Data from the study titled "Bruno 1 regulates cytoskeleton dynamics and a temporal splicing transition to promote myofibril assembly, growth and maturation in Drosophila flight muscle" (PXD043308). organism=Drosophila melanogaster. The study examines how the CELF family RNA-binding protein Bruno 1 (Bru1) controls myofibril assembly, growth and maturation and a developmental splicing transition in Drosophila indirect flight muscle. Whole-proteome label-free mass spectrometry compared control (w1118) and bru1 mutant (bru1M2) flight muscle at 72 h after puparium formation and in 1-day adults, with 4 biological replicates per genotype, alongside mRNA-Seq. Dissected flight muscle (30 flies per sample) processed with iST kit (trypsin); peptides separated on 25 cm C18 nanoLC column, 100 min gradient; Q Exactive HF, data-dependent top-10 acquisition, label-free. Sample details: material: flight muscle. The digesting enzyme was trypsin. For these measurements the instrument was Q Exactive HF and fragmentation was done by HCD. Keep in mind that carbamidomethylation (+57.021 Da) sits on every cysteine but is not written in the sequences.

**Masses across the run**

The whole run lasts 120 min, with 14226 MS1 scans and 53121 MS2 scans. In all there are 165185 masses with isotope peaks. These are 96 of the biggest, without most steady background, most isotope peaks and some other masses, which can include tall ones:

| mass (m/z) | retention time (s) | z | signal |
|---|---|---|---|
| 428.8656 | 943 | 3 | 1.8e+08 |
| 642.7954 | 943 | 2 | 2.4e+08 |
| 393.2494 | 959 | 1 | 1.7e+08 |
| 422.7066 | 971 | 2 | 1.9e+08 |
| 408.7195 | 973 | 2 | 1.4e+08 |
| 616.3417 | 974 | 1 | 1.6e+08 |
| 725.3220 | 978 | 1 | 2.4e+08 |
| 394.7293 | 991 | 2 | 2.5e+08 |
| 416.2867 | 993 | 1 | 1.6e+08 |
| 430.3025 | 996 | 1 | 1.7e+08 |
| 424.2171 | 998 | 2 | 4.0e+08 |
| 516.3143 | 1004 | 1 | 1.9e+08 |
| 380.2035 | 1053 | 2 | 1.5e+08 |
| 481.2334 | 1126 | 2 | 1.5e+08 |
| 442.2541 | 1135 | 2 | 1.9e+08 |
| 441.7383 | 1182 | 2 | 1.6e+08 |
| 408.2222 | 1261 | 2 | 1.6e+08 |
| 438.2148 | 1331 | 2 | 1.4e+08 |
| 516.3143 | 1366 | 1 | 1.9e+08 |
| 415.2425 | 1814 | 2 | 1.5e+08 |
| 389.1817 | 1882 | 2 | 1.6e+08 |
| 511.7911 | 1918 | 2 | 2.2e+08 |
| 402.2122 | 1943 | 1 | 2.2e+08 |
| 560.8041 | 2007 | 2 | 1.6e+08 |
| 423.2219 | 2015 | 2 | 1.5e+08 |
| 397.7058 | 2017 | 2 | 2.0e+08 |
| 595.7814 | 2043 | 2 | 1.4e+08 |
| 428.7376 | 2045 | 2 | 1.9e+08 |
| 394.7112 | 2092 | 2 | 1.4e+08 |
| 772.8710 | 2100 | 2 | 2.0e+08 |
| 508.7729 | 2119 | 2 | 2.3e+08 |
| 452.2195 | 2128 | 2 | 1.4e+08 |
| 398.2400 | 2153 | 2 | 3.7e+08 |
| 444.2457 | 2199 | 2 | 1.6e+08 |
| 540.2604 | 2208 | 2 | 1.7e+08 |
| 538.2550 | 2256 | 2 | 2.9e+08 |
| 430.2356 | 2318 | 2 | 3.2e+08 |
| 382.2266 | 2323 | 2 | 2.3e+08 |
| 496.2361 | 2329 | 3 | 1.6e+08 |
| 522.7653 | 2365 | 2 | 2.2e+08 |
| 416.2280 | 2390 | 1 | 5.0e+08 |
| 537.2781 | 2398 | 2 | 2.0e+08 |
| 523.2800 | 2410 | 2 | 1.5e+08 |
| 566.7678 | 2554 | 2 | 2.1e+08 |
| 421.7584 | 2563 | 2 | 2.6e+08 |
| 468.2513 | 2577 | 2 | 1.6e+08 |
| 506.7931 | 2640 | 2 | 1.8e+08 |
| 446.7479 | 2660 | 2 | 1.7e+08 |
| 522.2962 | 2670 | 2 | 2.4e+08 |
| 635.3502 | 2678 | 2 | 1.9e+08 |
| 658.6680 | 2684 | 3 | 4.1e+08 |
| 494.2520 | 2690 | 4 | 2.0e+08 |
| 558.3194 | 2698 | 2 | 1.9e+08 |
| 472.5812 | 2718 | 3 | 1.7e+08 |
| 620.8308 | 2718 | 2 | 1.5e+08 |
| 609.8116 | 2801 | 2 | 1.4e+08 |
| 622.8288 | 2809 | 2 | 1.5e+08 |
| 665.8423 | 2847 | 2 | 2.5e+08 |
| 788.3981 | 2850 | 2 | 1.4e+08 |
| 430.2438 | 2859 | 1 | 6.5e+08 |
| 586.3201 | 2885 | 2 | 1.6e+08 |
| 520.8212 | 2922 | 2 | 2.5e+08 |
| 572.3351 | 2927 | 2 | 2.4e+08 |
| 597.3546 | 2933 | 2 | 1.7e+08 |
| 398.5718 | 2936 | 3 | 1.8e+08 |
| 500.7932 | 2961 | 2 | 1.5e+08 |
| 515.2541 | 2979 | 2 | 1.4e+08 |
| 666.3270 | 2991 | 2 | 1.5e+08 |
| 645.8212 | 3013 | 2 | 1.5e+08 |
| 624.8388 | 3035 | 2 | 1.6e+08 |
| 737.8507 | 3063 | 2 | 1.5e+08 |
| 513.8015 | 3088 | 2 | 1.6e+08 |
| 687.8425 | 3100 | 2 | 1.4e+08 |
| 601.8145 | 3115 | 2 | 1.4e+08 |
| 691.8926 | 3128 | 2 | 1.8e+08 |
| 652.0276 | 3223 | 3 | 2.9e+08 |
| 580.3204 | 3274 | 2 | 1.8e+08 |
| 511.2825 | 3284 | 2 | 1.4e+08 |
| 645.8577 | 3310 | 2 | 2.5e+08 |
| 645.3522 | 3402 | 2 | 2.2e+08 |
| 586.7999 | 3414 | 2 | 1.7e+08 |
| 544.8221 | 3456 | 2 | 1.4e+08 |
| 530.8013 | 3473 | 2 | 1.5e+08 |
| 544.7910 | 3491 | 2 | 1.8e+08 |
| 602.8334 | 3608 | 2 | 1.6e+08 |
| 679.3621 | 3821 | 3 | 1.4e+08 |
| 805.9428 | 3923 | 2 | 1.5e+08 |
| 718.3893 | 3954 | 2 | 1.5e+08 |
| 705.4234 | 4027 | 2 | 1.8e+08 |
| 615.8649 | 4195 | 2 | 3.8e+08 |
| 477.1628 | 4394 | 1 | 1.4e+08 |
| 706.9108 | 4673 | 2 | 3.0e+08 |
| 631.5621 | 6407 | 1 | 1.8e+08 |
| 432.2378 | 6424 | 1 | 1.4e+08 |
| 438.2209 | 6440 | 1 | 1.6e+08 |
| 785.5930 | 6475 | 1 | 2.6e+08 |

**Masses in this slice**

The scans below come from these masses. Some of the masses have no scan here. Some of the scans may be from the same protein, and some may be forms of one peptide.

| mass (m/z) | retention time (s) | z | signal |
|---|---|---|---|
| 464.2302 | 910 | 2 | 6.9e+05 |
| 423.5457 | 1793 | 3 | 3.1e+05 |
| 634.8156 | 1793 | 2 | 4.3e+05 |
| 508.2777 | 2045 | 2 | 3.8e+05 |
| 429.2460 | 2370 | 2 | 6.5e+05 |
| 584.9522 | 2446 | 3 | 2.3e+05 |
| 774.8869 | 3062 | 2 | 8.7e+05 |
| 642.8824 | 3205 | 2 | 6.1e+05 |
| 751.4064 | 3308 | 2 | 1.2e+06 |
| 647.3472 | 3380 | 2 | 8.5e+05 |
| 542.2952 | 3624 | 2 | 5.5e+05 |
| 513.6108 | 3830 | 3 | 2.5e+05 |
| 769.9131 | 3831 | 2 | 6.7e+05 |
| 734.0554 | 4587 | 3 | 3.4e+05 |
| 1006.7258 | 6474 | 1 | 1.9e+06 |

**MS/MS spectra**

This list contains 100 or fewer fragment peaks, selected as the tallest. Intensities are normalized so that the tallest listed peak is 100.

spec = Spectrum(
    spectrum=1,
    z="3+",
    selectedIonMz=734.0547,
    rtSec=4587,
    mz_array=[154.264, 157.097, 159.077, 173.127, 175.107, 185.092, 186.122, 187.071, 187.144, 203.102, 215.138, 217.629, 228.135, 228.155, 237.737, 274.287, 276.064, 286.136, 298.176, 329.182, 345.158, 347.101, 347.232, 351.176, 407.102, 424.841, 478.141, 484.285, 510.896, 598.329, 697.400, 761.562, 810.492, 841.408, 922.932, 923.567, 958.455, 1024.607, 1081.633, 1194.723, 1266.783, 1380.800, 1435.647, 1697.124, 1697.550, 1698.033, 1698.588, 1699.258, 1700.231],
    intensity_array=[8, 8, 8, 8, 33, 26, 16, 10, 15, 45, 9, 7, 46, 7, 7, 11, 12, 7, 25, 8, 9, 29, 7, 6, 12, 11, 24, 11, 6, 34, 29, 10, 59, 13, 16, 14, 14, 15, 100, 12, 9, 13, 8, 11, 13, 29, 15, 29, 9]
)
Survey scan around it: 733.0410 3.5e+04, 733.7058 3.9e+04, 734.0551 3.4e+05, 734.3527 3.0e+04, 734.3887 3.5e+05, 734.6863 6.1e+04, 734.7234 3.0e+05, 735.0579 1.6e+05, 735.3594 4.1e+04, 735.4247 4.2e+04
Assignment: TTINVMCDALGTILVNHLSK
Match confidence: 0.99
Source protein: Amino acid transporter (Eaat1, A0A6H2EJK0)
Fragment matches: 159.08 -> GT internal | 175.11 -> a2+ | 185.09 -> b2-H2O+ | 187.07 -> DA internal | 187.14 -> TI-CO internal | 203.10 -> b2+ | 215.14 -> TI internal | 228.14 -> IN internal | 276.06 -> CD internal | 298.18 -> b3-H2O+ | 329.18 -> TIN internal | 345.16 -> NVM internal | 347.10 -> CDA internal | 347.23 -> y3+ | 351.18 -> VNH internal | 407.10 -> MCD internal | 478.14 -> MCDA internal | 484.29 -> y4+ | 598.33 -> y5+ | 697.40 -> y6+ | 810.49 -> y7+ | 923.57 -> y8+ | 1024.61 -> y9+ | 1081.63 -> y10+ | 1194.72 -> y11+ | 1380.80 -> y13+

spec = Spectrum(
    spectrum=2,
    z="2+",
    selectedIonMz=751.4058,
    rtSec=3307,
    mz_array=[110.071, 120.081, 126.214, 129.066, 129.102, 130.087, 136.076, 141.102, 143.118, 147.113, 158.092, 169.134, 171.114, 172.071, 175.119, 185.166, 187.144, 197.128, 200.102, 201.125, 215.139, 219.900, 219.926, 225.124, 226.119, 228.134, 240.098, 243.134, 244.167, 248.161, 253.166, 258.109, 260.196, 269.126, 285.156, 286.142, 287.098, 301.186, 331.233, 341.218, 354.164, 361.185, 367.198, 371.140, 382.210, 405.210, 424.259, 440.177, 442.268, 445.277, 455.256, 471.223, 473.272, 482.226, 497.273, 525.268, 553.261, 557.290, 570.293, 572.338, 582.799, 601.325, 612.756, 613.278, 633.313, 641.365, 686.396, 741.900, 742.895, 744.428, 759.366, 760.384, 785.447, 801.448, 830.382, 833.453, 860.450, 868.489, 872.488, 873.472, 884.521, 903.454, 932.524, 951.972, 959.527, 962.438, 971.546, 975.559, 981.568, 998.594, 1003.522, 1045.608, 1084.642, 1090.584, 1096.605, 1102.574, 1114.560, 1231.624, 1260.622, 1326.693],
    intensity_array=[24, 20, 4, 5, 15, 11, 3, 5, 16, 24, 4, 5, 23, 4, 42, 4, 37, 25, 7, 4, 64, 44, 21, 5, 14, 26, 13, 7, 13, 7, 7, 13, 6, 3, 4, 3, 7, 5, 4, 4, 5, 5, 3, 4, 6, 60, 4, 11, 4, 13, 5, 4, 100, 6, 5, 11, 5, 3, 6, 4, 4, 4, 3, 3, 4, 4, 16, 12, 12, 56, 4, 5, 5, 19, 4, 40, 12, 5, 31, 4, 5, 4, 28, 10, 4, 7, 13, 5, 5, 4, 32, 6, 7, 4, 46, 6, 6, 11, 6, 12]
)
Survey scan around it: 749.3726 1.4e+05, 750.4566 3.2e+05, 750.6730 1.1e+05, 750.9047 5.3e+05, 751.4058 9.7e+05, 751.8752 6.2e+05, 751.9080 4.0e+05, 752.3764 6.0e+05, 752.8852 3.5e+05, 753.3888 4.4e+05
Assignment: VADGNLVFNVPQTK
Match confidence: 0.99
Source protein: Probable Ufm1-specific protease 2 (Ufsp2, Q9VUR0)
Fragment matches: 120.08 -> imm(F) | 129.10 -> y1-H2O+ | 130.09 -> y1-NH3+ | 143.12 -> a2+ | 147.11 -> y1+ | 171.11 -> b2+ | 248.16 -> y2+ | 285.16 -> GNL internal | 286.14 -> b3+ | 287.10 -> DGN internal | 440.18 -> b5-NH3+ | 455.26 -> y4-H2O+ | 473.27 -> y4+ | 553.26 -> b6-NH3+ | 570.29 -> b6+ | 572.34 -> y5+ | 686.40 -> y6+ | 742.90 -> precursor-NH3++ | 833.45 -> y7+ | 932.52 -> y8+ | 1045.61 -> y9+

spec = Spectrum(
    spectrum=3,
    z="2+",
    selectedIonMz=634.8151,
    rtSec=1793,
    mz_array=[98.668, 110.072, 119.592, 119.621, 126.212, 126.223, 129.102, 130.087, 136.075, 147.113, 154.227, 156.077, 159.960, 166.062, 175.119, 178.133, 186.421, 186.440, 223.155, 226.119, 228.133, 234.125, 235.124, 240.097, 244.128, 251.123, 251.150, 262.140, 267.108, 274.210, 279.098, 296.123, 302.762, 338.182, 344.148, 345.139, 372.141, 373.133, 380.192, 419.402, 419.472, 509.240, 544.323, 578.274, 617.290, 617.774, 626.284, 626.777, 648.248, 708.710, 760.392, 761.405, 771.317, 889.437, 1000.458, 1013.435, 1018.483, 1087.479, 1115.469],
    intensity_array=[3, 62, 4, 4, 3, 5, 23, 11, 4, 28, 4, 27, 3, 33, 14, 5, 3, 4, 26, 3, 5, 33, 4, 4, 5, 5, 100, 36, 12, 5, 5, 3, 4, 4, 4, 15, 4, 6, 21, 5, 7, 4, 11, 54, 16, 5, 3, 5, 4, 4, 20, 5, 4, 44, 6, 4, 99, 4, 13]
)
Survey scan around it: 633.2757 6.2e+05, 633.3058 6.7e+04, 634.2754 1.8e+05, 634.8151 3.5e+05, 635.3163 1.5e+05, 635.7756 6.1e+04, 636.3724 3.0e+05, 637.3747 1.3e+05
Assignment: LHEESEQLQR
Match confidence: 0.99
Source protein: Transport and Golgi organization protein 1 (Tango1, Q9VMA7)
Fragment matches: 110.07 -> imm(H) | 175.12 -> y1+ | 223.16 -> a2+ | 251.15 -> b2+ | 267.11 -> HE internal | 345.14 -> SEQ internal | 380.19 -> b3+ | 509.24 -> b4+ | 544.32 -> y4+ | 578.27 -> y9++ | 760.39 -> y6+ | 889.44 -> y7+ | 1000.46 -> y8-H2O+ | 1018.48 -> y8+

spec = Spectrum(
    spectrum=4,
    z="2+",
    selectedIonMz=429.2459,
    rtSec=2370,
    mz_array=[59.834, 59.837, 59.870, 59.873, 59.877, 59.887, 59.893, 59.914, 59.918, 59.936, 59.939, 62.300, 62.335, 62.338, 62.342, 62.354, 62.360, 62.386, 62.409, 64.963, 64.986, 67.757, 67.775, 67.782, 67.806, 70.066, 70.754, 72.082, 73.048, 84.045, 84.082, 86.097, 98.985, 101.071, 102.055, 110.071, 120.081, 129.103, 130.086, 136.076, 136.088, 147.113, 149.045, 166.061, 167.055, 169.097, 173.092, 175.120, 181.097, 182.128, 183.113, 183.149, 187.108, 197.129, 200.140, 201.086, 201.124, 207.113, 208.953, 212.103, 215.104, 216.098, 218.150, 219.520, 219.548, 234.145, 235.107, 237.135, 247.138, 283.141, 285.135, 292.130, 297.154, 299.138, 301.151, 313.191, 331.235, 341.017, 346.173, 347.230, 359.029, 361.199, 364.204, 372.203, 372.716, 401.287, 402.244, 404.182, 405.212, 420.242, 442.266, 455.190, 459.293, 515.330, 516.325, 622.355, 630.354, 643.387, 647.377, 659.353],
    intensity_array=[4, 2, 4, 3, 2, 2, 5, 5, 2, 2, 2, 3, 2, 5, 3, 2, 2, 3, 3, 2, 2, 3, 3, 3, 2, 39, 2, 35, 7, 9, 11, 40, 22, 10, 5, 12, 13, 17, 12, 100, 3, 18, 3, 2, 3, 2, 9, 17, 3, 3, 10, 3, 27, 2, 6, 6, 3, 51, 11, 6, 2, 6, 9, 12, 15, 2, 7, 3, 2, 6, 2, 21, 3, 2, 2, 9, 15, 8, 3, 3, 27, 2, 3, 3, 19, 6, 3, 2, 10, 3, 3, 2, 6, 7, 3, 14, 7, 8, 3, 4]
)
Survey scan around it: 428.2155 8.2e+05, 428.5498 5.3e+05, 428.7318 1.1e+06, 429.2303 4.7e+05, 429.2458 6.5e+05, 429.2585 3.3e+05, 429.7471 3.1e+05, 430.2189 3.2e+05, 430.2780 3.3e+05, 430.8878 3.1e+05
Assignment: DVQLQVR
Match confidence: 0.85
Close rivals: other, probability 0.15
Source protein: RE51958p (CG6045, Q86NS1)
Fragment matches: 72.08 -> imm(V) | 84.05 -> imm(Q-NH3) | 86.10 -> imm(L/I) | 101.07 -> imm(Q) | 175.12 -> y1+ | 187.11 -> a2+ | 215.10 -> b2+ | 402.24 -> y3+ | 420.24 -> precursor-H2O++ | 515.33 -> y4+ | 643.39 -> y5+

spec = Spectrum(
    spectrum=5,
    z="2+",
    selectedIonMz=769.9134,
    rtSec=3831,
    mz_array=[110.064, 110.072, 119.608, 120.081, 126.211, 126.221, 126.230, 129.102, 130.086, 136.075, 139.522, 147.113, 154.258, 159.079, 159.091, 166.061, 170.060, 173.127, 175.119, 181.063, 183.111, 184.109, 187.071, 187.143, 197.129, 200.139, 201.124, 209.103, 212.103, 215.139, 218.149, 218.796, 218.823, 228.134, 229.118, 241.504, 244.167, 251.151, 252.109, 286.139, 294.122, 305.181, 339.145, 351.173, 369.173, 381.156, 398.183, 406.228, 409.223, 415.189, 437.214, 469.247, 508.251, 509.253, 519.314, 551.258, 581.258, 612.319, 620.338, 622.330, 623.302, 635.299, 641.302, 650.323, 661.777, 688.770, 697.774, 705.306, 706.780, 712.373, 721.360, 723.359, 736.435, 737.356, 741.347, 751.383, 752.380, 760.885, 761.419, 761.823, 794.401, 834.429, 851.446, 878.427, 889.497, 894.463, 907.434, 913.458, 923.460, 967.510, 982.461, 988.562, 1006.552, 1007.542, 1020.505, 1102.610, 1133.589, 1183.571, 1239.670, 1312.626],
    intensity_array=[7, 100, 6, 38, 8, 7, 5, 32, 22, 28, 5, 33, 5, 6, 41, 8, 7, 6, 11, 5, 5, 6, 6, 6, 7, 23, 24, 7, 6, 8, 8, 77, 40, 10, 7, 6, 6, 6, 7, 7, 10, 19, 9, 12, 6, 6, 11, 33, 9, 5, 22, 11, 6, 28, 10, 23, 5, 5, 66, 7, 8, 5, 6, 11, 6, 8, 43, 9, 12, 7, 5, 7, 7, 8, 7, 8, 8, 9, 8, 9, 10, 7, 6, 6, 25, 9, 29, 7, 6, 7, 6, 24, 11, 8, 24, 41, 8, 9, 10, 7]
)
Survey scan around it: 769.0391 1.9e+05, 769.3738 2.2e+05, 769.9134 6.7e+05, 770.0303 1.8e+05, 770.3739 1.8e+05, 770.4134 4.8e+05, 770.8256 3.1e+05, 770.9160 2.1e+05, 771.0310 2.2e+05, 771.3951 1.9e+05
Assignment: DAIHNVQELITSAK
Match confidence: 0.99
Source protein: Transport and Golgi organization protein 1 (Tango1, Q9VMA7)
Fragment matches: 110.07 -> imm(H) | 129.10 -> y1-H2O+ | 130.09 -> y1-NH3+ | 147.11 -> y1+ | 159.08 -> a2+ | 187.07 -> b2+ | 200.14 -> y2-H2O+ | 201.12 -> y2-NH3+ | 218.15 -> y2+ | 305.18 -> y3+ | 406.23 -> y4+ | 437.21 -> b4+ | 519.31 -> y5+ | 551.26 -> b5+ | 620.34 -> y11++ | 622.33 -> a6+ | 650.32 -> b6+ | 889.50 -> y8+ | 907.43 -> b8+ | 988.56 -> y9+ | 1020.51 -> b9+ | 1102.61 -> y10+ | 1133.59 -> b10+ | 1239.67 -> y11+

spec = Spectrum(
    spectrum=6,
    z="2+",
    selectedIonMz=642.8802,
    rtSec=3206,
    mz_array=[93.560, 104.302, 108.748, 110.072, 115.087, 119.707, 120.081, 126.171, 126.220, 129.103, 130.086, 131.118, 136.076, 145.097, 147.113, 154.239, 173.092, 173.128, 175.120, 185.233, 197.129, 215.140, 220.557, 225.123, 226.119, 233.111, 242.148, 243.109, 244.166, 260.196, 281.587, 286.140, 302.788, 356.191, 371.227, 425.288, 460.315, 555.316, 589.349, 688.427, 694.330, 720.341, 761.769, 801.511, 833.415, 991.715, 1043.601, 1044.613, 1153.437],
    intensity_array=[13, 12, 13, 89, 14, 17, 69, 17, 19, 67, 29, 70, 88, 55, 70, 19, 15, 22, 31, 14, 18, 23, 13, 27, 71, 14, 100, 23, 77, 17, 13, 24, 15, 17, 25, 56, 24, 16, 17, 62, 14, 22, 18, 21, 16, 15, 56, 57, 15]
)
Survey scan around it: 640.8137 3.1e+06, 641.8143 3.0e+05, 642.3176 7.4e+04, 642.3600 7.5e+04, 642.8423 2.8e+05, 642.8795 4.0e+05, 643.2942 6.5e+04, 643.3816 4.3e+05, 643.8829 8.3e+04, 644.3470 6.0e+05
Assignment: LQNQIVELTVK
Match confidence: 0.99
Source protein: Transport and Golgi organization protein 1 (Tango1, Q9VMA7)
Fragment matches: 129.10 -> y1-H2O+ | 130.09 -> y1-NH3+ | 147.11 -> y1+ | 225.12 -> b2-NH3+ | 242.15 -> b2+ | 356.19 -> b3+ | 460.32 -> y4+ | 589.35 -> y5+ | 688.43 -> y6+ | 801.51 -> y7+ | 1043.60 -> y9+ | 1044.61 -> y9+ 13C

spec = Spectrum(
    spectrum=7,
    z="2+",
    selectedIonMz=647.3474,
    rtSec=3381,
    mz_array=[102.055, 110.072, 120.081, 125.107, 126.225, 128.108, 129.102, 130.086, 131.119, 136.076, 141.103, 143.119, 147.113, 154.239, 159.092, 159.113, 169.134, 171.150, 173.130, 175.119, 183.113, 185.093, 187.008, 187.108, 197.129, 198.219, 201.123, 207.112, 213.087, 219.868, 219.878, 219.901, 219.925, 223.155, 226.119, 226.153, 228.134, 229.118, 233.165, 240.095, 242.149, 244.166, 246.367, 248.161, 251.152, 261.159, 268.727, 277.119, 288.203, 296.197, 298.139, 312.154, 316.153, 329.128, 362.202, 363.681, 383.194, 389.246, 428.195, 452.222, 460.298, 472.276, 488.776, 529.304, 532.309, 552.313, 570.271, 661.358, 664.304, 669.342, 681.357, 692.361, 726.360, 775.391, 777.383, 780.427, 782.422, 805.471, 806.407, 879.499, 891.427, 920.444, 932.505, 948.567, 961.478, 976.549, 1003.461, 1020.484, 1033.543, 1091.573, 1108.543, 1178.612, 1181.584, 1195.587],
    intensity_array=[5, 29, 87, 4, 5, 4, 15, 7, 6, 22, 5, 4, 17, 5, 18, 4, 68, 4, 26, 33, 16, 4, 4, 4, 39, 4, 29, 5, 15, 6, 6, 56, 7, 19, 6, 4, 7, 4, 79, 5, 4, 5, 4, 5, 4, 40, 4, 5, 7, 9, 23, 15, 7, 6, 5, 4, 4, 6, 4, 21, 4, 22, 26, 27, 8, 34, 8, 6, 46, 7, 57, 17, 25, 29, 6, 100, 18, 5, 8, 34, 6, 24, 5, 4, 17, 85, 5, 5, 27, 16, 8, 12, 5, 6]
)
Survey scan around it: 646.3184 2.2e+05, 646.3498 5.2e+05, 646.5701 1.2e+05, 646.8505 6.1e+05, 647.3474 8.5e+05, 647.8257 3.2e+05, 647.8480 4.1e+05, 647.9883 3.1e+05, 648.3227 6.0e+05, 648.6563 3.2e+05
Assignment: IFINNYGPLDK
Match confidence: 0.99
Source protein: Probable Ufm1-specific protease 2 (Ufsp2, Q9VUR0)
Fragment matches: 120.08 -> imm(F) | 129.10 -> y1-H2O+ | 130.09 -> y1-NH3+ | 136.08 -> imm(Y) | 147.11 -> y1+ | 233.17 -> a2+ | 261.16 -> b2+ | 383.19 -> GPLD internal | 472.28 -> y4+ | 529.30 -> y5+ | 692.36 -> y6+ | 806.41 -> y7+ | 920.44 -> y8+ | 1033.54 -> y9+
Probable second peptide in the scan: CPAVAAVGPVENLPDYNR, 3+, precursor 647.99. Ions: 175.12 -> y1+ | 329.13 -> b3+ | 428.20 -> b4+ | 452.22 -> y3+ | 570.27 -> b6+ | 664.30 -> y5+ | 669.34 -> b7+ | 726.36 -> b8+ | 891.43 -> y7+

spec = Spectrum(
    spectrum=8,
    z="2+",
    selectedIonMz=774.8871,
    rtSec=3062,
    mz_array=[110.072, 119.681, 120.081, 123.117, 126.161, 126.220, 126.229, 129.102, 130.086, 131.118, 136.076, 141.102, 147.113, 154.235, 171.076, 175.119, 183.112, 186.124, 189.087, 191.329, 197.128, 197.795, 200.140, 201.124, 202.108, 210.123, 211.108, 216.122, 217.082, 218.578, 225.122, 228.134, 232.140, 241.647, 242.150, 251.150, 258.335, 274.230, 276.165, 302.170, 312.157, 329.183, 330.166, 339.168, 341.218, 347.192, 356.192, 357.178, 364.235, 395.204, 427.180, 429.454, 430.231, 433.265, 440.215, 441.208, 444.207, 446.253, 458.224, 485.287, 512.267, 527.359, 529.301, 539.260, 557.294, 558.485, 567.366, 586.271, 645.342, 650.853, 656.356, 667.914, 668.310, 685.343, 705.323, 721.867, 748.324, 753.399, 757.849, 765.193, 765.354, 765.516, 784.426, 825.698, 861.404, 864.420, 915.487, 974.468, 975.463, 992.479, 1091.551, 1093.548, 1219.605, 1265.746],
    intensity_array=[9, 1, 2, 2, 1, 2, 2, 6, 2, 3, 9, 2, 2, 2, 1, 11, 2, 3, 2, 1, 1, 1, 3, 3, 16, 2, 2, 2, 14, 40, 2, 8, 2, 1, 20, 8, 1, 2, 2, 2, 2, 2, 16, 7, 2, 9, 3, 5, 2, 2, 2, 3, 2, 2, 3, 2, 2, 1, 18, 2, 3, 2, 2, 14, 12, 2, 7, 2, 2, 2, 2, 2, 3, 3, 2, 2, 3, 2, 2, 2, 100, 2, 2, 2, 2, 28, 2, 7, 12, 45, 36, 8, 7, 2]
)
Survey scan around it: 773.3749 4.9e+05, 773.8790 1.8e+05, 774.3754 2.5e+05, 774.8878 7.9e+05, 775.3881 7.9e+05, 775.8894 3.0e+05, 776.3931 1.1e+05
Assignment: TDLQVQVPEGSYGR
Match confidence: 0.99
Source protein: Deoxyuridine 5'-triphosphate nucleotidohydrolase (dUTPase, Q9V3I1)
Fragment matches: 136.08 -> imm(Y) | 175.12 -> y1+ | 189.09 -> a2+ | 197.13 -> VP internal | 200.14 -> QV-CO internal | 217.08 -> b2+ | 228.13 -> QV internal | 232.14 -> y2+ | 242.15 -> LQ internal | 302.17 -> a3+ | 312.16 -> b3-H2O+ | 330.17 -> b3+ | 341.22 -> LQV internal | 356.19 -> QVQ internal | 357.18 -> DLQ internal | 395.20 -> y3+ | 430.23 -> a4+ | 440.22 -> b4-H2O+ | 458.22 -> b4+ | 529.30 -> a5+ | 539.26 -> y5+ | 557.29 -> b5+ | 748.32 -> y7-NH3+ | 765.35 -> y7+ | 784.43 -> b7+ | 864.42 -> y8+ | 974.47 -> y9-H2O+ | 975.46 -> y9-NH3+ | 992.48 -> y9+ | 1091.55 -> y10+ | 1219.61 -> y11+

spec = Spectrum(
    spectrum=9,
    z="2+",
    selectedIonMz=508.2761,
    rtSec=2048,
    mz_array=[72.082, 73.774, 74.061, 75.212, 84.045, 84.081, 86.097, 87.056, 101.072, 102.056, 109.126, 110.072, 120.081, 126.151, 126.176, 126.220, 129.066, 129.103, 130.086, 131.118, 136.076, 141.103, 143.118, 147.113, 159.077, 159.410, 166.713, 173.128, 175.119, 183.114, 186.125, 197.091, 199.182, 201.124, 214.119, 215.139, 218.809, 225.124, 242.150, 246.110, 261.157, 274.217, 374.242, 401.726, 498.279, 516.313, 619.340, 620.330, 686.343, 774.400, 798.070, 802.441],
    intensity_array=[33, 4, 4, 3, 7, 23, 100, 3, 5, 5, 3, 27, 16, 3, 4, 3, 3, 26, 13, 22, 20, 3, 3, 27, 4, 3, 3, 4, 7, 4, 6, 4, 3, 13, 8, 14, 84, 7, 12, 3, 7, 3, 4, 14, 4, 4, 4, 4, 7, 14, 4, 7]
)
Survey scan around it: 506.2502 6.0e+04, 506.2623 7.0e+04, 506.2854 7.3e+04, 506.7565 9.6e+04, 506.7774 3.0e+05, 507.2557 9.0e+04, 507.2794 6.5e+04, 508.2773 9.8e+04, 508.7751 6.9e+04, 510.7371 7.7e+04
Assignment: LQEEAALNK
Match confidence: 0.99
Source protein: Transport and Golgi organization protein 1 (Tango1, Q9VMA7)
Fragment matches: 84.05 -> imm(E-H2O) | 84.08 -> imm(K-NH3) | 86.10 -> imm(L/I) | 87.06 -> imm(N) | 101.07 -> imm(Q) | 102.06 -> imm(E) | 129.10 -> y1-H2O+ | 130.09 -> y1-NH3+ | 147.11 -> y1+ | 225.12 -> b2-NH3+ | 242.15 -> b2+ | 261.16 -> y2+ | 374.24 -> y3+ | 516.31 -> y5+ | 774.40 -> y7+

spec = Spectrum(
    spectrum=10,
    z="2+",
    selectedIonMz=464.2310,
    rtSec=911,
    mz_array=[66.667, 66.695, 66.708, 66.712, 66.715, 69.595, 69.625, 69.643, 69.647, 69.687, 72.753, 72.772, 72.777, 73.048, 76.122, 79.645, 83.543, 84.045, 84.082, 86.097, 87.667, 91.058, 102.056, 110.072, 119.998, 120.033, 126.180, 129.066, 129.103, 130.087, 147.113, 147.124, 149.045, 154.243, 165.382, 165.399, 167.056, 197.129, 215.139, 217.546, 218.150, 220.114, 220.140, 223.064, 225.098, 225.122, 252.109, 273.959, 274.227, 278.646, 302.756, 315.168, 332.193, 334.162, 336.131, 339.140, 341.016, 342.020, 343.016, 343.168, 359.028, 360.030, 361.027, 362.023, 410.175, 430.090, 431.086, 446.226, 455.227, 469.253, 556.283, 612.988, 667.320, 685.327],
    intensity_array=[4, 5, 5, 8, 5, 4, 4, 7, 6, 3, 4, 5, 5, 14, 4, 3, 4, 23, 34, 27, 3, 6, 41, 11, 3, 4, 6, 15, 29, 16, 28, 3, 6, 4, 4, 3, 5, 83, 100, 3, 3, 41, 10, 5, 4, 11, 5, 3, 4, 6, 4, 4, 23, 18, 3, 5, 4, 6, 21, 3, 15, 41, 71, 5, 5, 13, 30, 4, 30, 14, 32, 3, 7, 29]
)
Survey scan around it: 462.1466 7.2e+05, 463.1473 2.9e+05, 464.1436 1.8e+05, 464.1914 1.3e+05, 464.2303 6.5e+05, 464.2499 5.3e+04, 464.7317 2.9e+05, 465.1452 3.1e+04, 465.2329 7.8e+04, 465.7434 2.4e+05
Assignment: EIESHNAK
Match confidence: 0.99
Source protein: RE51958p (CG6045, Q86NS1)
Fragment matches: 84.05 -> imm(E-H2O) | 84.08 -> imm(K-NH3) | 86.10 -> imm(L/I) | 102.06 -> a1+ | 110.07 -> imm(H) | 129.10 -> y1-H2O+ | 130.09 -> y1-NH3+ | 147.11 -> y1+ | 215.14 -> a2+ | 218.15 -> y2+ | 225.12 -> b2-H2O+ | 278.65 -> y5++ | 315.17 -> y3-NH3+ | 332.19 -> y3+ | 334.16 -> y6-H2O++ | 339.14 -> SHN internal | 343.17 -> y6++ | 455.23 -> precursor-H2O++ | 469.25 -> y4+ | 556.28 -> y5+ | 667.32 -> y6-H2O+ | 685.33 -> y6+

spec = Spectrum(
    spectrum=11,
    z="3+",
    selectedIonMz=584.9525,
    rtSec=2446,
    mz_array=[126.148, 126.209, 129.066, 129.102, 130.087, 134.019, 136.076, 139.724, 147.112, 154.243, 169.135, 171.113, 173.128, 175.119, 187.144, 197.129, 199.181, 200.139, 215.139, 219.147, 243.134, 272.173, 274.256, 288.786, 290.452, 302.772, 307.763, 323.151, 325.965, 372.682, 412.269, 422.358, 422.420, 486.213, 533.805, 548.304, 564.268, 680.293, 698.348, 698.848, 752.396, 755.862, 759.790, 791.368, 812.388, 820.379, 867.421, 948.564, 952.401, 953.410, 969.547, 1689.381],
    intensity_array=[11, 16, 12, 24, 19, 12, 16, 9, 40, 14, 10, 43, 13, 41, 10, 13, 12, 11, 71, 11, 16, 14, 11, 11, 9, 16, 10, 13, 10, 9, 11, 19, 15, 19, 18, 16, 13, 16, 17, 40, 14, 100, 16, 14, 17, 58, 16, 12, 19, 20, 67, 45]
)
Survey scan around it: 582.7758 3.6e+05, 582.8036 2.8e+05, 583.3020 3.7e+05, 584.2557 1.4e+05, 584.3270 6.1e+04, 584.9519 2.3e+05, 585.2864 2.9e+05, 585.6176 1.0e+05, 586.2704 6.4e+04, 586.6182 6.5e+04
Assignment: LEDTERGEAGFGSTGVK
Match confidence: 0.90
Source protein: Deoxyuridine 5'-triphosphate nucleotidohydrolase (dUTPase, Q9V3I1)
Fragment matches: 129.10 -> y1-H2O+ | 130.09 -> y1-NH3+ | 147.11 -> y1+ | 215.14 -> a2+ | 243.13 -> b2+ | 372.68 -> b6++ | 548.30 -> y6+ | 698.35 -> y14++ | 752.40 -> y8+ | 755.86 -> y15++ | 820.38 -> y16++

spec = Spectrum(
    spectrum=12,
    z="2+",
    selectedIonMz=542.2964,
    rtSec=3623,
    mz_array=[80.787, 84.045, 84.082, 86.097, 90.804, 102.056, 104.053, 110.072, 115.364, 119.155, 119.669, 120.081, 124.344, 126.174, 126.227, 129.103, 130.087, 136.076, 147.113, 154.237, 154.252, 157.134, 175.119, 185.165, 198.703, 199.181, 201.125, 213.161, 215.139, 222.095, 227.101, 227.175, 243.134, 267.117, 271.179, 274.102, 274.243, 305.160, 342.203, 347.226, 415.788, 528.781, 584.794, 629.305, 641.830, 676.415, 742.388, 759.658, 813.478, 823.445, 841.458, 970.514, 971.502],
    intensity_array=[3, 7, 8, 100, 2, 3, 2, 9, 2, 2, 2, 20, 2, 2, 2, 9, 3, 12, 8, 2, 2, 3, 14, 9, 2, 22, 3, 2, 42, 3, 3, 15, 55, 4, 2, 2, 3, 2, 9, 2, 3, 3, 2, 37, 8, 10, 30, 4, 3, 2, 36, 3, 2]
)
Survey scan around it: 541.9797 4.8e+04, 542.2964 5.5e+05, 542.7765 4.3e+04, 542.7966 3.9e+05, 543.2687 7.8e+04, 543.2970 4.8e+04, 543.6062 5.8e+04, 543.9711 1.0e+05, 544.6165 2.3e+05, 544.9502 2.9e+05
Assignment: LEVLSGYFR
Match confidence: 0.99
Source protein: Transport and Golgi organization protein 1 (Tango1, Q9VMA7)
Fragment matches: 84.05 -> imm(E-H2O) | 86.10 -> imm(L/I) | 102.06 -> imm(E) | 120.08 -> imm(F) | 136.08 -> imm(Y) | 175.12 -> y1+ | 185.17 -> VL-CO internal | 201.13 -> LS internal | 213.16 -> VL internal | 215.14 -> a2+ | 243.13 -> b2+ | 305.16 -> y2-NH3+ | 342.20 -> b3+ | 629.31 -> y5+ | 742.39 -> y6+ | 823.45 -> y7-H2O+ | 841.46 -> y7+

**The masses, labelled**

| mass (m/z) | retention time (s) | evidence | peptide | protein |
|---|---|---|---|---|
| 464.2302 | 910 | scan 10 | EIESHNAK | RE51958p (Q86NS1) |
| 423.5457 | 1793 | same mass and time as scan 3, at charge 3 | LHEESEQLQR | Tango1 |
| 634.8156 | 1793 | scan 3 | LHEESEQLQR | Tango1 |
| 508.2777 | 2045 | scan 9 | LQEEAALNK | Tango1 |
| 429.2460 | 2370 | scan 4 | DVQLQVR | RE51958p (Q86NS1) |
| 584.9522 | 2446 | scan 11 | LEDTERGEAGFGSTGVK | dUTPase |
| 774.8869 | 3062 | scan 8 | TDLQVQVPEGSYGR | dUTPase |
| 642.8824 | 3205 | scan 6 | LQNQIVELTVK | Tango1 |
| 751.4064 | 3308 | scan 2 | VADGNLVFNVPQTK | Ufsp2 |
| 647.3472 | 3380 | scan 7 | IFINNYGPLDK | Ufsp2 |
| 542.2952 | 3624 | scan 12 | LEVLSGYFR | Tango1 |
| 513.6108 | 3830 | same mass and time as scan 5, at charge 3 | DAIHNVQELITSAK | Tango1 |
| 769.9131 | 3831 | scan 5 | DAIHNVQELITSAK | Tango1 |
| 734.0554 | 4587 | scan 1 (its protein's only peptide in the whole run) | TTINVMCDALGTILVNHLSK | Eaat1 (rests on one peptide) |
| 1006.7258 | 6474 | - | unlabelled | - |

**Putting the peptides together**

- Scans 2 and 7: 2 peptides of Probable Ufm1-specific protease 2 (Ufsp2, Q9VUR0). These scans cover residues 165-189 of its 607 residues.
- Scans 3, 5, 6, 9 and 12: 5 peptides of Transport and Golgi organization protein 1 (Tango1, Q9VMA7). These scans cover residues 526-534, 576-585, 1023-1033, 1061-1074 and 1135-1143 of its 1430 residues.
- Scans 4 and 10: 2 peptides of RE51958p (CG6045, Q86NS1). These scans cover residues 748-754 and 934-941 of its 1254 residues.
- Scans 8 and 11: 2 peptides of Deoxyuridine 5'-triphosphate nucleotidohydrolase (dUTPase, Q9V3I1). These scans cover residues 64-77 and 144-160 of its 188 residues.